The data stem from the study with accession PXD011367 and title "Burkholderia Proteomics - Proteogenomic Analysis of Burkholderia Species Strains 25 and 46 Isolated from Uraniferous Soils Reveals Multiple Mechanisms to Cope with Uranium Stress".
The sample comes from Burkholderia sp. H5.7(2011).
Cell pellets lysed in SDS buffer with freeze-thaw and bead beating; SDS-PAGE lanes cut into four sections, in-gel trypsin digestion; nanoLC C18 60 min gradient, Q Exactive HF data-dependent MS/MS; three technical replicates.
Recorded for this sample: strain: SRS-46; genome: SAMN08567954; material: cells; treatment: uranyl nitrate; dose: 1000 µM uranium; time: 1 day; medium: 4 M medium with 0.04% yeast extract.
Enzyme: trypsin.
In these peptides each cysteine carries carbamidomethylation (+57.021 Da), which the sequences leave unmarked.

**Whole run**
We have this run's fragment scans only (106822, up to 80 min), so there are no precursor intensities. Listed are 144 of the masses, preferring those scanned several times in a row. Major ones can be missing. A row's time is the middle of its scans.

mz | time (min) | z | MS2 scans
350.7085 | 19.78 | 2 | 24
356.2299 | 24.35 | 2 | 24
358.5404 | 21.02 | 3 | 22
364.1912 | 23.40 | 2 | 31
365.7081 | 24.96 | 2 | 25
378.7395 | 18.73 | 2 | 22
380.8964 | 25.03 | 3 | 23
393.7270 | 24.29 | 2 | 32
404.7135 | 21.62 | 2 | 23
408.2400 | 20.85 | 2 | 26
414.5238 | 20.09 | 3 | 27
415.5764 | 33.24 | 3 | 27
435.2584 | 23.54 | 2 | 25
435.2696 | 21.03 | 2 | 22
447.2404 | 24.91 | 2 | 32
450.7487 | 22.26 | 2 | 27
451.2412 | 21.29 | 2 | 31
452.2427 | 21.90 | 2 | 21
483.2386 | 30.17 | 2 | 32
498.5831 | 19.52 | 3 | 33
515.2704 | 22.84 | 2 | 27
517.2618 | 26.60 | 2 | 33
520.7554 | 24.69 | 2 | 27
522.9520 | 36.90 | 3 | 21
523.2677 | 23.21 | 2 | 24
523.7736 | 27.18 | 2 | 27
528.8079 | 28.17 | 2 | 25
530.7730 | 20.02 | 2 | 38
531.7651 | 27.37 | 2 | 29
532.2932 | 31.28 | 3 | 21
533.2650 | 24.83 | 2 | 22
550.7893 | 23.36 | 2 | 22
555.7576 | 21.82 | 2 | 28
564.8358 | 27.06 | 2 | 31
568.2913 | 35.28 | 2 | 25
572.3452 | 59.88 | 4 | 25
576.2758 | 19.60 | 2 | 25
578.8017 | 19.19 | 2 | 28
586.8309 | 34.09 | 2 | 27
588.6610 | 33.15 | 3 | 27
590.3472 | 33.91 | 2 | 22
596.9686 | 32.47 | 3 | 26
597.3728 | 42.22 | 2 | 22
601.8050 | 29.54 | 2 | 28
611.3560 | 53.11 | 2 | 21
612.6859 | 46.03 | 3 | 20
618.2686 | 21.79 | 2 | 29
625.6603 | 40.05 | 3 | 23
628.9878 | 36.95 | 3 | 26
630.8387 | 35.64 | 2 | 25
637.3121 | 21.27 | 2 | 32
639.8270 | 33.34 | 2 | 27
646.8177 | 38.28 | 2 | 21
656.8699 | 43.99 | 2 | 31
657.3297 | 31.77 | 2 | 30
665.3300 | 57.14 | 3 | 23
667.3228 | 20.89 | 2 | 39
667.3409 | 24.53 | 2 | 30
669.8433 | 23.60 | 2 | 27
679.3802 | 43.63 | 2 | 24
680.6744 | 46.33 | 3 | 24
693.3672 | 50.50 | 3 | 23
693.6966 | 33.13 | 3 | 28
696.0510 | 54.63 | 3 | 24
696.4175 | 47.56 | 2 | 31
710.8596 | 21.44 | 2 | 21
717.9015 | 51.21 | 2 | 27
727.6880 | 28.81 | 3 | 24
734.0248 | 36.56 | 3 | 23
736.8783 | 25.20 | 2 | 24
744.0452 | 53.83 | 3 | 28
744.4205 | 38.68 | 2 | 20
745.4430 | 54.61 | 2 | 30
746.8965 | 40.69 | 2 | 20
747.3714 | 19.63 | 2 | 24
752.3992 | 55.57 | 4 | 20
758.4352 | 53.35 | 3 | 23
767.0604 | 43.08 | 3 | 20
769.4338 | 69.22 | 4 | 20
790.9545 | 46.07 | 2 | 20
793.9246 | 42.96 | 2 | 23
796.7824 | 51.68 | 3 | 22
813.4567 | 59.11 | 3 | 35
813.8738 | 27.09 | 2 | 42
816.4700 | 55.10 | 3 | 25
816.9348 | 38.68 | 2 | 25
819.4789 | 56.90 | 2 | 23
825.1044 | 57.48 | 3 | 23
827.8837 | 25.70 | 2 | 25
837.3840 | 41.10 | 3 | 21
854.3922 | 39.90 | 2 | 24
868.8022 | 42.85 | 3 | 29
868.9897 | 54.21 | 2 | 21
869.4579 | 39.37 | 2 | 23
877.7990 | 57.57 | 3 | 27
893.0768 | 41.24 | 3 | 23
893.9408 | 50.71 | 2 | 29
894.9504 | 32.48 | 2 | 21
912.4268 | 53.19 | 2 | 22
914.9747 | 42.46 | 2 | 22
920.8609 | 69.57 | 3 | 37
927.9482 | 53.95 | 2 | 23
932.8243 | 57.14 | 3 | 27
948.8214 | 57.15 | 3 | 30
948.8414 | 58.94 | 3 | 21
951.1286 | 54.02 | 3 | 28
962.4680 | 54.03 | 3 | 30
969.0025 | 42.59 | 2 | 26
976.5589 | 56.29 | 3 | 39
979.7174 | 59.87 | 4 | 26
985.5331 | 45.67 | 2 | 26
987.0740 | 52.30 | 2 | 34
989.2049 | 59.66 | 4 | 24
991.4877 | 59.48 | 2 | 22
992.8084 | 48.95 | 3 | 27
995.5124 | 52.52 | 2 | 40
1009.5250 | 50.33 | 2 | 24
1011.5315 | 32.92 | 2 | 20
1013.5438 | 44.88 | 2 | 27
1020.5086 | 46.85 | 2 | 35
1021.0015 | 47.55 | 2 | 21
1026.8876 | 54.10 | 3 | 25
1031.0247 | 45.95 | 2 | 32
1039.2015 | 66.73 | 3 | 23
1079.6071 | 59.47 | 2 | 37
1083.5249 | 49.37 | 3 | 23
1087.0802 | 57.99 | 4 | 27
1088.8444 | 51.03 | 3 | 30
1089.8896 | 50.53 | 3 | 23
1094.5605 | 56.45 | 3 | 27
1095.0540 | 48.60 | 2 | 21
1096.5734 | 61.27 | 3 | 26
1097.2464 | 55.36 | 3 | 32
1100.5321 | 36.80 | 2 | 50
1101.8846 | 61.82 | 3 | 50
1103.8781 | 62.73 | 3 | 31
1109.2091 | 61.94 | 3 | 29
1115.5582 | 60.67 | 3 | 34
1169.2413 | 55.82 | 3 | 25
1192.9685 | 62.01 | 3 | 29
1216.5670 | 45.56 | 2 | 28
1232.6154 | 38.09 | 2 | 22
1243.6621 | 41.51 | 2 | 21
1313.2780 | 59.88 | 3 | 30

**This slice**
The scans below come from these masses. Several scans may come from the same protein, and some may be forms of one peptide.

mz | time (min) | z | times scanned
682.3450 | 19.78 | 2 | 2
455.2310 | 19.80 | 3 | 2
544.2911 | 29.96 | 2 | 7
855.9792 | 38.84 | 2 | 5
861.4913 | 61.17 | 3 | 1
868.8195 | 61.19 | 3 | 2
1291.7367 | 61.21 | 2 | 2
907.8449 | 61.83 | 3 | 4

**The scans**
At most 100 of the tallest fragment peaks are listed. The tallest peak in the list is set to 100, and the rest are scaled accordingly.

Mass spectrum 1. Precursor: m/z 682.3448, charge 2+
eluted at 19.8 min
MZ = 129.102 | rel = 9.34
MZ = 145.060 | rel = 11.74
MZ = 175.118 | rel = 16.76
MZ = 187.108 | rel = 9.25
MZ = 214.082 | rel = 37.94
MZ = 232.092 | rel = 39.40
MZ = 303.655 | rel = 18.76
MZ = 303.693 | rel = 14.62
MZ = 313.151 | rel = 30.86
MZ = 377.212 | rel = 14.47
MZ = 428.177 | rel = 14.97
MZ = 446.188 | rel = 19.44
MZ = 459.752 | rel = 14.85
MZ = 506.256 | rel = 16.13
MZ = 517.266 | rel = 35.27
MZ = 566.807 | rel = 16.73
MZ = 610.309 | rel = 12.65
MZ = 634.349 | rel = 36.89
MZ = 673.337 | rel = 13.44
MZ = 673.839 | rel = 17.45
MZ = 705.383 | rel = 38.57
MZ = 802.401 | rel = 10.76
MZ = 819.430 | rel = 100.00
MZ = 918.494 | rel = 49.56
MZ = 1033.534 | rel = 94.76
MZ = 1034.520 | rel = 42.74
Peaks accounted for:
- 175.118: y1 +R
- 377.212: y3 +TT
- 506.256: y4 +E
- 634.349: y5 +K
- 705.383: y6 +A
- 819.430: y7 +N
- 918.494: y8 +V
- 459.752: y8 2+
- 1033.534: y9 +D
- 517.266: y9 2+
- 566.807: y10 2+ +V
- 610.309: y11 2+ +S
- 145.060: b2 +SG
- 232.092: b3 +S
- 446.188: b5 +VD
- 802.401: y7-NH3
- 214.082: b3-H2O
- 313.151: b4-H2O
- 428.177: b5-H2O
- 673.337: precursor-H2O 2+
- 187.108: internal-SV
- 673.839: precursor-H2O 2+ iso1
Putative IDs:
1. SGSVDVNAKETTR [0.99]

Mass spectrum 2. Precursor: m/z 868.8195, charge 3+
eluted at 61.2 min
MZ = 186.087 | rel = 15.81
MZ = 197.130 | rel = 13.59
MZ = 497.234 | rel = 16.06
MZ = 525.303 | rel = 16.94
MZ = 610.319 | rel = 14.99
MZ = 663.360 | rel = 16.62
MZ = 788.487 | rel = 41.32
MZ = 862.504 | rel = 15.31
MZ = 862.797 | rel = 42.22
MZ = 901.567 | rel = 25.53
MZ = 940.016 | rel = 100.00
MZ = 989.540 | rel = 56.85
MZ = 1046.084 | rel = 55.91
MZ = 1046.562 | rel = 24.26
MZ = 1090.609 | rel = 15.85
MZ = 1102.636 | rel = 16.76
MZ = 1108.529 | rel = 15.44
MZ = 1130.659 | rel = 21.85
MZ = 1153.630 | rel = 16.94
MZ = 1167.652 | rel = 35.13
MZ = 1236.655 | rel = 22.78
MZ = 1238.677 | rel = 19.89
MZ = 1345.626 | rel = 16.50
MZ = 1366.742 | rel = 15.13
Peaks accounted for:
- 788.487: y8
- 901.567: y9 +I
- 1130.659: y12 +GTA
- 940.016: y19 2+
- 989.540: y20 2+ +V
- 1046.084: y21 2+ +I
- 1102.636: y22 2+ +L
- 1238.677: y25 2+ +GNT
- 186.087: b2 +QG
- 497.234: b5-NH3
- 610.319: b6-NH3
- 862.797: precursor-H2O 3+
- 197.130: internal-VP
Putative IDs:
1. QGNTLIVPSNLSDLGTAIASALSIVK plus a sodium ion in place of a proton (+21.982 Da), site not determined [0.40]
2. something unlisted [0.60]

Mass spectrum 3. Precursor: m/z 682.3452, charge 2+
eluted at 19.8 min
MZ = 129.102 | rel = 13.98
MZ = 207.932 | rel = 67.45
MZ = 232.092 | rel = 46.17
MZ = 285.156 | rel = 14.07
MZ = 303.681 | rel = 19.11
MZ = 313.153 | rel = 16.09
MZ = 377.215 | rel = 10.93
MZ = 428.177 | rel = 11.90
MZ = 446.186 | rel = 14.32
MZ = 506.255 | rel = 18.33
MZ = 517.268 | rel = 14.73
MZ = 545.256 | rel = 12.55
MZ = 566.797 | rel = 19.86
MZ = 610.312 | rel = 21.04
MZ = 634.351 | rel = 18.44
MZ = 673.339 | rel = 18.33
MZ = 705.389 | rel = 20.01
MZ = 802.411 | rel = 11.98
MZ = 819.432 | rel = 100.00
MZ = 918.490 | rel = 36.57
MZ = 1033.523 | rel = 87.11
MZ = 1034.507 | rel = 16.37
The same precursor as scan 1 and at about the same time. Recurring here: scan 1's y5, y6, y7, y8, y9, y9 2+, y10 2+ and y11 2+.
Peaks accounted for:
- 377.215: y3 +TTR
- 506.255: y4 +E
- 634.351: y5 +K
- 705.389: y6 +A
- 819.432: y7 +N
- 918.490: y8 +V
- 1033.523: y9 +D
- 517.268: y9 2+
- 566.797: y10 2+ +V
- 610.312: y11 2+ +S
- 232.092: b3 +SGS
- 446.186: b5 +VD
- 545.256: b6 +V
- 802.411: y7-NH3
- 313.153: b4-H2O
- 428.177: b5-H2O
- 673.339: precursor-H2O 2+
- 285.156: internal-VNA
Putative IDs:
1. SGSVDVNAKETTR [0.99]

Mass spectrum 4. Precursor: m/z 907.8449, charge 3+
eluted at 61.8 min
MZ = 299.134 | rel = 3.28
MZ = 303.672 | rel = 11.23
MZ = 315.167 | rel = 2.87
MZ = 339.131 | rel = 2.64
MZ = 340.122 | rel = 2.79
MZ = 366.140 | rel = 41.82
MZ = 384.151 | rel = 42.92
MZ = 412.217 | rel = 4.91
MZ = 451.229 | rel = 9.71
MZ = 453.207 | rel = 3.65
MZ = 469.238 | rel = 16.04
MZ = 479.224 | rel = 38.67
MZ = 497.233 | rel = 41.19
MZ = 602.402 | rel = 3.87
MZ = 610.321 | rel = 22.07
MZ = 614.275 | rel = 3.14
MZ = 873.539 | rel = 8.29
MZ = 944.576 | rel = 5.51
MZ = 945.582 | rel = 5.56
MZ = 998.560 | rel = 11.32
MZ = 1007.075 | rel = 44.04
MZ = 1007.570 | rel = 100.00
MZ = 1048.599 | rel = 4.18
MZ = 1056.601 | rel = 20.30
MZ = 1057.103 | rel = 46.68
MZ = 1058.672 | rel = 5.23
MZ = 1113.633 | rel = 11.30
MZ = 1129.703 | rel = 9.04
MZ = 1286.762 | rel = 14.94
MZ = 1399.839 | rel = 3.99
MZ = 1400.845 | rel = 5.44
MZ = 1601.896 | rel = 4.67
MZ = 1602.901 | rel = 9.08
Peaks accounted for:
- 602.402: y5
- 873.539: y8 +SAL
- 944.576: y9 +A
- 1286.762: y13
- 1399.839: y14 +L
- 1601.896: y16 +SD
- 1007.075: y20 2+
- 1056.601: y21 2+ +V
- 384.151: b4
- 497.233: b5 +L
- 610.321: b6 +I
- 998.560: y20-NH3 2+
- 366.140: b4-H2O
- 479.224: b5-H2O
- 469.238: a5
- 299.134: internal-PSN
- 315.167: internal-SNL
- 412.217: internal-PSNL
- 614.275: internal-PSNLSD
- 945.582: y9 iso1
- 1007.570: y20 2+ iso1
- 1057.103: y21 2+ iso1
- 1400.845: y14 iso1
Putative IDs:
1. [Gln->pyro-Glu]-QGNTLIVPSNLSDLGTAIASALSIVKR [0.90]

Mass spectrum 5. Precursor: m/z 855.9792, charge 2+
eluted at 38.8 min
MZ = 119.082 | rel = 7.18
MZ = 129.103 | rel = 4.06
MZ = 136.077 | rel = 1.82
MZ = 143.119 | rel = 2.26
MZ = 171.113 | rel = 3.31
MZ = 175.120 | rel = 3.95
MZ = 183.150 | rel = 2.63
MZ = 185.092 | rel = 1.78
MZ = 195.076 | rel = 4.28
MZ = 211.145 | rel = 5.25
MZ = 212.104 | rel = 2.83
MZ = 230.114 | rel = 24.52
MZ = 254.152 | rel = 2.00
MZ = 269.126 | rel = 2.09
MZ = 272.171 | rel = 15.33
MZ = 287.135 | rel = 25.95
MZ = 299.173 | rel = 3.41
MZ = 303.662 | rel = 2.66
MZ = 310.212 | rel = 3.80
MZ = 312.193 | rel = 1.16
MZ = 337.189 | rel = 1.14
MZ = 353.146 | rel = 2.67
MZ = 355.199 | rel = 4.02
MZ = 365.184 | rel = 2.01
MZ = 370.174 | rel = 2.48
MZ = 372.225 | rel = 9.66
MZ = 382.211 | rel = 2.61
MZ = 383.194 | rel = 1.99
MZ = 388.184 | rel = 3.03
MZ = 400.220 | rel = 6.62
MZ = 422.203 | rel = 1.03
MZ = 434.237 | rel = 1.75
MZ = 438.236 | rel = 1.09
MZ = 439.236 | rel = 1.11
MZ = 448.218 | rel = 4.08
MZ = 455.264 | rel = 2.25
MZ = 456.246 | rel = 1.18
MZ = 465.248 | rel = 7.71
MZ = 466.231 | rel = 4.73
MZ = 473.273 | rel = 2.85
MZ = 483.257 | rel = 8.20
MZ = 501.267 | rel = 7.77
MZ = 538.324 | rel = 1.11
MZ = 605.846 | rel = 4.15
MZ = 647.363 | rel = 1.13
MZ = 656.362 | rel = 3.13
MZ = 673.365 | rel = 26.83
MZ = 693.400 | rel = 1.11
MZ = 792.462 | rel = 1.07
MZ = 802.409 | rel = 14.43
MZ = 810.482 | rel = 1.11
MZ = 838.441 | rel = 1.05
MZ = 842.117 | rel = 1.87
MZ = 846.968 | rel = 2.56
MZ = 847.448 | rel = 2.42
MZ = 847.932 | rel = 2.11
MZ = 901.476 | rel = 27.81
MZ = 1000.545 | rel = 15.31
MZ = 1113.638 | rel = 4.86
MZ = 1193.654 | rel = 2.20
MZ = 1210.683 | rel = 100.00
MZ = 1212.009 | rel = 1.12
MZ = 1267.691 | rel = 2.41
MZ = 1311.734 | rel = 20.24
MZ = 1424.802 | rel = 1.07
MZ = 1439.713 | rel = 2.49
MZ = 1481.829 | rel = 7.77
Peaks accounted for:
- 175.120: y1 +R
- 434.237: y4 +SAT
- 673.365: y7 +PAA
- 802.409: y8 +E
- 901.476: y9 +V
- 1000.545: y10 +V
- 1113.638: y11 +L
- 1210.683: y12 +P
- 605.846: y12 2+
- 1311.734: y13 +T
- 656.362: y13 2+
- 1424.802: y14 +L
- 1481.829: y15 +G
- 230.114: b2 +TQ
- 287.135: b3 +G
- 400.220: b4 +L
- 501.267: b5 +T
- 810.482: b8 +PLV
- 1193.654: y12-NH3
- 647.363: y13-H2O 2+
- 212.104: b2-H2O
- 269.126: b3-H2O
- 382.211: b4-H2O
- 383.194: b4-NH3
- 483.257: b5-H2O
- 693.400: b7-H2O
- 792.462: b8-H2O
- 372.225: a4
- 473.273: a5
- 846.968: precursor-H2O 2+
- 143.119: internal-GL-CO
- 171.113: internal-GL
- 183.150: internal-PL-CO
- 211.145: internal-PL
- 299.173: internal-QGL
- 310.212: internal-PLV
- 312.193: internal-LTP
- 538.324: internal-PLVVE
Putative IDs:
1. TQGLTPLVVEPAASATR [0.99]

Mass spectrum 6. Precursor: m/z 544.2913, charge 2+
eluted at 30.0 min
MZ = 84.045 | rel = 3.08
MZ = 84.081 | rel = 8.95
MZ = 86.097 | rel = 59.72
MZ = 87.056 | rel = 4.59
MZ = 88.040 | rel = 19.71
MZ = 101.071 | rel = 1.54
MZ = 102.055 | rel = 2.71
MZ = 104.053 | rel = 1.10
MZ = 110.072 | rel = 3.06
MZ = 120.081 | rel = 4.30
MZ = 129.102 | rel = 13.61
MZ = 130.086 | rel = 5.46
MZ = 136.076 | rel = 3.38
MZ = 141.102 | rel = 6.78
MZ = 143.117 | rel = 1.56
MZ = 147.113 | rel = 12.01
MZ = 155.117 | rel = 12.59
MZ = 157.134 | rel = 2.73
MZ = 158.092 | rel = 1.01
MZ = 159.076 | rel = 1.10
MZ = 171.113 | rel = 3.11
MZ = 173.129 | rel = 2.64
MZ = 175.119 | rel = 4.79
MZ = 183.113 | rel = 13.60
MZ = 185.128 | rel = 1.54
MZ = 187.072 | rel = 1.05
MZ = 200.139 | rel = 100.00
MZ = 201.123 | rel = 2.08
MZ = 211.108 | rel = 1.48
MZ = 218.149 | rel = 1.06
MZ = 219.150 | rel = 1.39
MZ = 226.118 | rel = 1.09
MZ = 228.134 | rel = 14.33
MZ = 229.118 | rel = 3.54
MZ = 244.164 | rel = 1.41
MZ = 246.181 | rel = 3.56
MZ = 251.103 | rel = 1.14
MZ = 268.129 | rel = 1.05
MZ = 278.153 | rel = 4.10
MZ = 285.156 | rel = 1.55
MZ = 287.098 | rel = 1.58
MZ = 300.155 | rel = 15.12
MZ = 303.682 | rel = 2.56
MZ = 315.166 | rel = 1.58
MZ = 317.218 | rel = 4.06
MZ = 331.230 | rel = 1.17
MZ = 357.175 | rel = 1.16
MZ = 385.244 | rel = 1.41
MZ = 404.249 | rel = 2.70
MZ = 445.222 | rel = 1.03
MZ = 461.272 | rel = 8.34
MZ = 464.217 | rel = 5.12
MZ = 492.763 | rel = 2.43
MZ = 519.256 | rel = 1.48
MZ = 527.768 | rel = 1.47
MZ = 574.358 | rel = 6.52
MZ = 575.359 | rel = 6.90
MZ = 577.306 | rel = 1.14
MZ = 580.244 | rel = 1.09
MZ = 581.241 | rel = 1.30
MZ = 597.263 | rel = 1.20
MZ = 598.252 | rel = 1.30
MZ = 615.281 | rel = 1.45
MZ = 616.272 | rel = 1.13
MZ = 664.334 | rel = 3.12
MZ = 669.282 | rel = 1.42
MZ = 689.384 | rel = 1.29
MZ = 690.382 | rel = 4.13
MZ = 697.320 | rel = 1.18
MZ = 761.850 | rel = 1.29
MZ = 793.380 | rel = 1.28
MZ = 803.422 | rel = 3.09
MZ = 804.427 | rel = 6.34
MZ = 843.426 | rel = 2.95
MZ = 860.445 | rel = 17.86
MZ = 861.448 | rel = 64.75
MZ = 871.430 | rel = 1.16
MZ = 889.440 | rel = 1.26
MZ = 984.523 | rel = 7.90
Peaks accounted for:
- 147.113: y1 +K
- 246.181: y2 +V
- 317.218: y3 +A
- 404.249: y4 +S
- 461.272: y5 +G
- 574.358: y6 +L
- 689.384: y7 +D
- 803.422: y8 +N
- 860.445: y9 +G
- 228.134: b2 +NI
- 285.156: b3 +G
- 129.102: y1-H2O
- 130.086: y1-NH3
- 843.426: y9-NH3
- 211.108: b2-NH3
- 268.129: b3-NH3
- 87.056: a1
- 200.139: a2
- 143.117: internal-IG-CO
- 159.076: internal-SA
- 171.113: internal-IG
- 201.123: internal-DL-CO
- 229.118: internal-DL
- 287.098: internal-GND
- 315.166: internal-GSAV
- 84.081: imm. K-NH3
- 86.097: imm. L/I
- 88.040: imm. D
Putative IDs:
1. NIGNDLGSAVK [0.99]

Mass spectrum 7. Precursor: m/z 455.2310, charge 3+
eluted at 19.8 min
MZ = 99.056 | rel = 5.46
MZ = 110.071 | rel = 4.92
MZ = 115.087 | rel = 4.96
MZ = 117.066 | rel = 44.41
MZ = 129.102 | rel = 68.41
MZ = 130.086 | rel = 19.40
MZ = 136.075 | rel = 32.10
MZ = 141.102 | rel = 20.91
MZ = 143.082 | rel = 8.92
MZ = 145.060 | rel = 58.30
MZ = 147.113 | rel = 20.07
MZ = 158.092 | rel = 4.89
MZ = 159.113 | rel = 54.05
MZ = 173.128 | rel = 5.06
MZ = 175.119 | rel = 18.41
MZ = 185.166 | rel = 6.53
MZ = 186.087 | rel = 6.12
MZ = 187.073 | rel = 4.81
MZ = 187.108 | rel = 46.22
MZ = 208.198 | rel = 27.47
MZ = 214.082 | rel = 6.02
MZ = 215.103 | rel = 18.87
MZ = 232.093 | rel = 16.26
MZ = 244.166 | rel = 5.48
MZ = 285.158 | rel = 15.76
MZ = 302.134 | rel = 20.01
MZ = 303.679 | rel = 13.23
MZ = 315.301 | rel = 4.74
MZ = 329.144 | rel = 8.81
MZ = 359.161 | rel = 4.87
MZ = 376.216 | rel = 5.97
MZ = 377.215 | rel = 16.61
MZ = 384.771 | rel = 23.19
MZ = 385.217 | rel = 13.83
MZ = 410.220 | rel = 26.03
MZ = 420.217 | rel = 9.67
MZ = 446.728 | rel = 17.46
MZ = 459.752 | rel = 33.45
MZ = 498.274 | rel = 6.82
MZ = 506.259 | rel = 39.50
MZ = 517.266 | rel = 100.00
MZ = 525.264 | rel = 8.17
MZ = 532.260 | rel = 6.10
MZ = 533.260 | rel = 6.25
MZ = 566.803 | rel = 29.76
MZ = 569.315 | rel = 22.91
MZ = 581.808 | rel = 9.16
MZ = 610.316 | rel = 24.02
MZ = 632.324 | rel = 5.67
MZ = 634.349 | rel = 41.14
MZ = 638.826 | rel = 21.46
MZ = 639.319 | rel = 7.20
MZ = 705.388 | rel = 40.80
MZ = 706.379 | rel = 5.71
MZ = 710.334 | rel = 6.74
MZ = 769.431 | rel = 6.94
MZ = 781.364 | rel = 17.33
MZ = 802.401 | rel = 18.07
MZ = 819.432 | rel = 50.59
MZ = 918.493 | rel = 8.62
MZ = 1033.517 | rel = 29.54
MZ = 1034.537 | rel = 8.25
The same neutral mass as scan 1, in a different charge state and at about the same time. The peaks in common include scan 1's y6, y7, y8, y8 2+, y9, y9 2+, y10 2+ and y11 2+.
Peaks accounted for:
- 175.119: y1 +R
- 377.215: y3 +TT
- 506.259: y4 +E
- 634.349: y5 +K
- 705.388: y6 +A
- 819.432: y7 +N
- 410.220: y7 2+
- 918.493: y8 +V
- 459.752: y8 2+
- 1033.517: y9 +D
- 517.266: y9 2+
- 566.803: y10 2+ +V
- 610.316: y11 2+ +S
- 638.826: y12 2+ +G
- 145.060: b2 +SG
- 232.093: b3 +S
- 158.092: y1-NH3
- 802.401: y7-NH3
- 214.082: b3-H2O
- 117.066: a2
- 159.113: internal-SV-CO
- 186.087: internal-NA
- 187.108: internal-SV
- 215.103: internal-VD
- 285.158: internal-VNA
- 302.134: internal-SVD
- 329.144: internal-DVN
Putative IDs:
1. SGSVDVNAKETTR [0.99]

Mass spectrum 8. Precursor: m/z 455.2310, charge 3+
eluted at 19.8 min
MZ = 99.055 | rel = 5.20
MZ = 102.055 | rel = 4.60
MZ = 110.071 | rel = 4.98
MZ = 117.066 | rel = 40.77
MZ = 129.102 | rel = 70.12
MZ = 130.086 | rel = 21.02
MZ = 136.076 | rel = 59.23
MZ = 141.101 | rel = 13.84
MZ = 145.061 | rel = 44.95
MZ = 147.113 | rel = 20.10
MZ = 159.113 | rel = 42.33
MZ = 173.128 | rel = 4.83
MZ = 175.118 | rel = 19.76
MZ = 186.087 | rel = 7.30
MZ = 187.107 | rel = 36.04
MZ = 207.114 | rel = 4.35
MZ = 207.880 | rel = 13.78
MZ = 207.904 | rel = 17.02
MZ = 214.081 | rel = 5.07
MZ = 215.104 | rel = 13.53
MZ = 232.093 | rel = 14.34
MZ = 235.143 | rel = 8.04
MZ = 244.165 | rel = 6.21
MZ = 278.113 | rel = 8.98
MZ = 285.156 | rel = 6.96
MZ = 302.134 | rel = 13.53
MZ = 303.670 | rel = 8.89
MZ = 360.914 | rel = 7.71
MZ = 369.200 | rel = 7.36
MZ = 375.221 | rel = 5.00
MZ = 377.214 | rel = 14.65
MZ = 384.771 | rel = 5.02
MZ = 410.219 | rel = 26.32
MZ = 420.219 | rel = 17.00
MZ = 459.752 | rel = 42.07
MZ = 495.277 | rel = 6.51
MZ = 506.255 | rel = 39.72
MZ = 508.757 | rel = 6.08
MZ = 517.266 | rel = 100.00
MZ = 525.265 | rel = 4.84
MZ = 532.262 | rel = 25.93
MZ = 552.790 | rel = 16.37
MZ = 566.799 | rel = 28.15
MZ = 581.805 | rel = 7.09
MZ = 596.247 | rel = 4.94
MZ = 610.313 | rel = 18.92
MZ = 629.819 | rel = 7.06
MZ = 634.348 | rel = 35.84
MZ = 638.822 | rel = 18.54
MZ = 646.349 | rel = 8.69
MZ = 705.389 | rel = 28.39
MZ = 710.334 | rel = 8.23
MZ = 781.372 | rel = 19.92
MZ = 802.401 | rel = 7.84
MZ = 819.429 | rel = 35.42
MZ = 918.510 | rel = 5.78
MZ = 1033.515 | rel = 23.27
The same precursor as scan 7 and at about the same time. The peaks in common include scan 7's y7 2+, y8, y8 2+, y9, y9 2+, y10 2+, y11 2+ and y12 2+.
Peaks accounted for:
- 175.118: y1 +R
- 377.214: y3 +TT
- 506.255: y4 +E
- 634.348: y5 +K
- 705.389: y6 +A
- 819.429: y7 +N
- 410.219: y7 2+
- 918.510: y8 +V
- 459.752: y8 2+
- 1033.515: y9 +D
- 517.266: y9 2+
- 566.799: y10 2+ +V
- 610.313: y11 2+ +S
- 638.822: y12 2+ +G
- 145.061: b2 +SG
- 232.093: b3 +S
- 802.401: y7-NH3
- 508.757: y9-NH3 2+
- 629.819: y12-H2O 2+
- 214.081: b3-H2O
- 117.066: a2
- 159.113: internal-SV-CO
- 186.087: internal-NA
- 187.107: internal-SV
- 215.104: internal-VD
- 285.156: internal-VNA
- 302.134: internal-SVD
- 102.055: imm. E
Putative IDs:
1. SGSVDVNAKETTR [0.99]

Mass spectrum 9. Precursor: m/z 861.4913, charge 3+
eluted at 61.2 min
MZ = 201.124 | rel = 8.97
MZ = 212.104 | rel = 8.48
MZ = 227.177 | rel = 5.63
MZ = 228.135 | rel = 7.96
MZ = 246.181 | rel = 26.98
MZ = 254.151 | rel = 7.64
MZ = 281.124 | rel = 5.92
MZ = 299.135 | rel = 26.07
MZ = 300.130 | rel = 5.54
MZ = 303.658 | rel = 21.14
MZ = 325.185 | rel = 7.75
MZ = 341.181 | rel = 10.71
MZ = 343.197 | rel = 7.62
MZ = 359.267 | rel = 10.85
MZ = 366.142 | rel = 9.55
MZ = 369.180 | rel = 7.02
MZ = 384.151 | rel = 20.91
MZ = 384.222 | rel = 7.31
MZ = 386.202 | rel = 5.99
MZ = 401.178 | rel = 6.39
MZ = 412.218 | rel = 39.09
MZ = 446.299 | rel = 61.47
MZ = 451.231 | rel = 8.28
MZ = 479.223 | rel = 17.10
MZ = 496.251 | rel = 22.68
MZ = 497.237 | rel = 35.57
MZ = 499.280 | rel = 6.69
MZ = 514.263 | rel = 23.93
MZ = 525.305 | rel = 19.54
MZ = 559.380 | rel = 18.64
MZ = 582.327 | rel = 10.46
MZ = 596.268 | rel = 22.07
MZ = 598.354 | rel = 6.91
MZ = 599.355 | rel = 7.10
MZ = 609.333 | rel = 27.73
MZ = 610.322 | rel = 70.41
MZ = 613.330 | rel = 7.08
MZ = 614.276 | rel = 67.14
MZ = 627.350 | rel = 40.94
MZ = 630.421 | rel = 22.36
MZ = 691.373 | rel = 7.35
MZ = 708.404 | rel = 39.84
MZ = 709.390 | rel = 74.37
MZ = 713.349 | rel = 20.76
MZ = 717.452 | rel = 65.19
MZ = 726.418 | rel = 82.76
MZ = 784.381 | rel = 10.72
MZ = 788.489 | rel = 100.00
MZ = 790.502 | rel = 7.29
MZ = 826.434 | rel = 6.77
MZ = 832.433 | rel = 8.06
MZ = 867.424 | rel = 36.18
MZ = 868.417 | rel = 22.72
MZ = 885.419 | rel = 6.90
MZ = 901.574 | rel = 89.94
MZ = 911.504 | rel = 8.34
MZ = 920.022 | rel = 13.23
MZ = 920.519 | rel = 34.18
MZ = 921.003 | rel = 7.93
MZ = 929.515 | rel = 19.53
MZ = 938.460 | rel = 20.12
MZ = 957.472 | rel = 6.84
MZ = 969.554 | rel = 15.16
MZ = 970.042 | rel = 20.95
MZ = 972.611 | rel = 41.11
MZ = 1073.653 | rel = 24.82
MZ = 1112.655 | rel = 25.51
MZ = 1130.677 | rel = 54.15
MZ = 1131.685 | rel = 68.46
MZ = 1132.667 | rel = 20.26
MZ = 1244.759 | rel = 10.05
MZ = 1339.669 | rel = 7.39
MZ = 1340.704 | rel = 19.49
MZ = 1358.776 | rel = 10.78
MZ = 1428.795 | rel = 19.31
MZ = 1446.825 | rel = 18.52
Peaks accounted for:
- 246.181: y2 +VK
- 359.267: y3 +I
- 446.299: y4 +S
- 559.380: y5 +L
- 630.421: y6 +A
- 717.452: y7 +S
- 788.489: y8 +A
- 901.574: y9 +I
- 972.611: y10 +A
- 1073.653: y11 +T
- 1130.677: y12 +G
- 1358.776: y14 +DL
- 300.130: b3 +QGN
- 401.178: b4 +T
- 514.263: b5 +L
- 627.350: b6 +I
- 726.418: b7 +V
- 1339.669: b13
- 1112.655: y12-H2O
- 1428.795: y15-NH3
- 920.022: y19-H2O 2+
- 920.519: y19-NH3 2+
- 969.554: y20-H2O 2+
- 970.042: y20-NH3 2+
- 384.151: b4-NH3
- 496.251: b5-H2O
- 497.237: b5-NH3
- 609.333: b6-H2O
- 610.322: b6-NH3
- 708.404: b7-H2O
- 709.390: b7-NH3
- 599.355: a6
- 201.124: internal-LS
- 227.177: internal-LI
- 228.135: internal-NL
- 281.124: internal-PSN-H2O
- 299.135: internal-PSN
- 343.197: internal-LGTA
- 386.202: internal-GNTL
- 412.218: internal-PSNL
- 614.276: internal-PSNLSD
- 1131.685: y12 iso1
Putative IDs:
1. QGNTLIVPSNLSDLGTAIASALSIVK [0.99]

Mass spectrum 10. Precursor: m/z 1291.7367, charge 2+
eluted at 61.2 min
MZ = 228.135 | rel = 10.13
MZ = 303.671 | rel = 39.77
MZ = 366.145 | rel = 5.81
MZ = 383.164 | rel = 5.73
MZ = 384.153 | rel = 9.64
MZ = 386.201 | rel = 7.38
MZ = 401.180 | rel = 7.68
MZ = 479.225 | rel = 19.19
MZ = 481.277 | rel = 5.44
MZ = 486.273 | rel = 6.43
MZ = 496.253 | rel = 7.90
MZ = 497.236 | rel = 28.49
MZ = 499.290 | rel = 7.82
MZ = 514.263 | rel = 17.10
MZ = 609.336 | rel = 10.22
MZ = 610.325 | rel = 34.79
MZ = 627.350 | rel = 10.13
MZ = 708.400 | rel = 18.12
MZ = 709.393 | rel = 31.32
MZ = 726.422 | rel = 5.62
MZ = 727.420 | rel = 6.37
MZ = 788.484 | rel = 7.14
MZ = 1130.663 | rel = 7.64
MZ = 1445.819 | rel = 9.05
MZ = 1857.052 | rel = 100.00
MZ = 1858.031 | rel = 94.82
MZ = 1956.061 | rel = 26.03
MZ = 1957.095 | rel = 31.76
The same neutral mass as scan 9, in a different charge state and at about the same time. Shared peaks include that scan's b4, b5, b6, b7, y8 and y12.
Peaks accounted for:
- 788.484: y8
- 1130.663: y12
- 1445.819: y15 +SDL
- 1857.052: y19
- 401.180: b4
- 514.263: b5 +L
- 627.350: b6 +I
- 726.422: b7 +V
- 383.164: b4-H2O
- 384.153: b4-NH3
- 496.253: b5-H2O
- 497.236: b5-NH3
- 609.336: b6-H2O
- 610.325: b6-NH3
- 708.400: b7-H2O
- 709.393: b7-NH3
- 228.135: internal-NL
Putative IDs:
1. QGNTLIVPSNLSDLGTAIASALSIVK [0.90]

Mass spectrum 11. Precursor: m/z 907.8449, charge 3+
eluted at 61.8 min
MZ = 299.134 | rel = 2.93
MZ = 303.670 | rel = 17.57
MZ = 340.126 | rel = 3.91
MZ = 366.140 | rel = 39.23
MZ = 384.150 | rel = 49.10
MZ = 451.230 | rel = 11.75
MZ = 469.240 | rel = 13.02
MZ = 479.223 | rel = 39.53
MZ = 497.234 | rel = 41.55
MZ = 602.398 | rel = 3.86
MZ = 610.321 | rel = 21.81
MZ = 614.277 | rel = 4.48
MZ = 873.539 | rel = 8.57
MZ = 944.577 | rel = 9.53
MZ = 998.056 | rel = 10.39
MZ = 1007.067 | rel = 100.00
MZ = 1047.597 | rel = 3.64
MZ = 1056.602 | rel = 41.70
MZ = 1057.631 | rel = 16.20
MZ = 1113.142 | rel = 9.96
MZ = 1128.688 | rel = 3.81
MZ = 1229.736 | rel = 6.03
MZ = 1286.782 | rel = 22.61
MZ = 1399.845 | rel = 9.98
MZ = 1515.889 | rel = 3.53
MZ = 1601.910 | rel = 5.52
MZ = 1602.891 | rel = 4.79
The same precursor as scan 4 and at about the same time. Recurring here: scan 4's y5, y8, y9, y13, y14, y16, y20 2+ and y21 2+.
Peaks accounted for:
- 602.398: y5
- 873.539: y8 +SAL
- 944.577: y9 +A
- 1128.688: y11 +AI
- 1229.736: y12 +T
- 1286.782: y13 +G
- 1399.845: y14 +L
- 1601.910: y16 +SD
- 1007.067: y20 2+
- 1056.602: y21 2+ +V
- 1113.142: y22 2+ +I
- 384.150: b4
- 497.234: b5 +L
- 610.321: b6 +I
- 998.056: y20-H2O 2+
- 1047.597: y21-H2O 2+
- 366.140: b4-H2O
- 479.223: b5-H2O
- 469.240: a5
- 299.134: internal-PSN
- 614.277: internal-PSNLSD
Putative IDs:
1. [Gln->pyro-Glu]-QGNTLIVPSNLSDLGTAIASALSIVKR [0.90]

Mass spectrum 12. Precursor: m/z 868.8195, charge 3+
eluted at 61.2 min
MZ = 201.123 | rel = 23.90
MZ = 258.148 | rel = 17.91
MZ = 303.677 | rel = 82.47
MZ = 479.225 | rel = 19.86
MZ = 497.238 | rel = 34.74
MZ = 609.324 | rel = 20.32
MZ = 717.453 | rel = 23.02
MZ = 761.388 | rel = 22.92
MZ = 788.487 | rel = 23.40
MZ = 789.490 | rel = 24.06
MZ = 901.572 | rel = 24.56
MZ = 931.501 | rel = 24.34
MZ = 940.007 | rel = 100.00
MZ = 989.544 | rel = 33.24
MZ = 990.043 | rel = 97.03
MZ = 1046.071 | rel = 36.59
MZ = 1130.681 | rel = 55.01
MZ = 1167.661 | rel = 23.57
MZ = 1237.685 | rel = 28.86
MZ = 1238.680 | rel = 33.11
Peaks accounted for:
- 717.453: y7
- 788.487: y8 +A
- 901.572: y9 +I
- 1130.681: y12 +GTA
- 940.007: y19 2+
- 989.544: y20 2+ +V
- 1046.071: y21 2+ +I
- 1238.680: y25 2+
- 931.501: y19-NH3 2+
- 497.238: b5-NH3
- 609.324: b6-H2O
- 201.123: internal-LS
Putative IDs:
1. QGNTLIVPSNLSDLGTAIASALSIVK with a sodium ion in place of a proton (+21.982 Da) (unlocalised) [0.40]
2. something unlisted [0.60]

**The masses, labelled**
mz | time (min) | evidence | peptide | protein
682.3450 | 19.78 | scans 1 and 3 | SGSVDVNAKETTR | tatA
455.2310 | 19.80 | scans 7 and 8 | SGSVDVNAKETTR | tatA
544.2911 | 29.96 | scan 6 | NIGNDLGSAVK | tatA
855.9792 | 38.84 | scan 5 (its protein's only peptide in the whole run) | TQGLTPLVVEPAASATR | Type II secretion system protein GspF (A0ABD6PVV5) (rests on one peptide)
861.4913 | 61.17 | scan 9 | QGNTLIVPSNLSDLGTAIASALSIVK | Paraslipin (A0AB74DB25)
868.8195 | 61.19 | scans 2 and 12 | QGNTLIVPSNLSDLGTAIASALSIVK, carrying a sodium ion in place of a proton (+21.982 Da) at an undetermined site (only a guess) | Paraslipin (A0AB74DB25), if the peptide is right
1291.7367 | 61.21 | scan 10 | QGNTLIVPSNLSDLGTAIASALSIVK | Paraslipin (A0AB74DB25)
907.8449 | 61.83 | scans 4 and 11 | [Gln->pyro-Glu]-QGNTLIVPSNLSDLGTAIASALSIVKR | Paraslipin (A0AB74DB25)

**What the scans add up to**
- Scans 1, 3, 6, 7 and 8: 2 peptides of Sec-independent protein translocase protein TatA (tatA, A0A118EKT8, Burkholderia cepacia). These scans cover residues 27-37 and 58-70 of its 76 residues.
- Scans 4, 9, 10 and 11: 2 peptides of Paraslipin (DF015_07990, A0AB74DB25, Burkholderia ubonensis). These scans cover residues 276-302 of its 315 residues. Scans 2 and 12 may belong here too.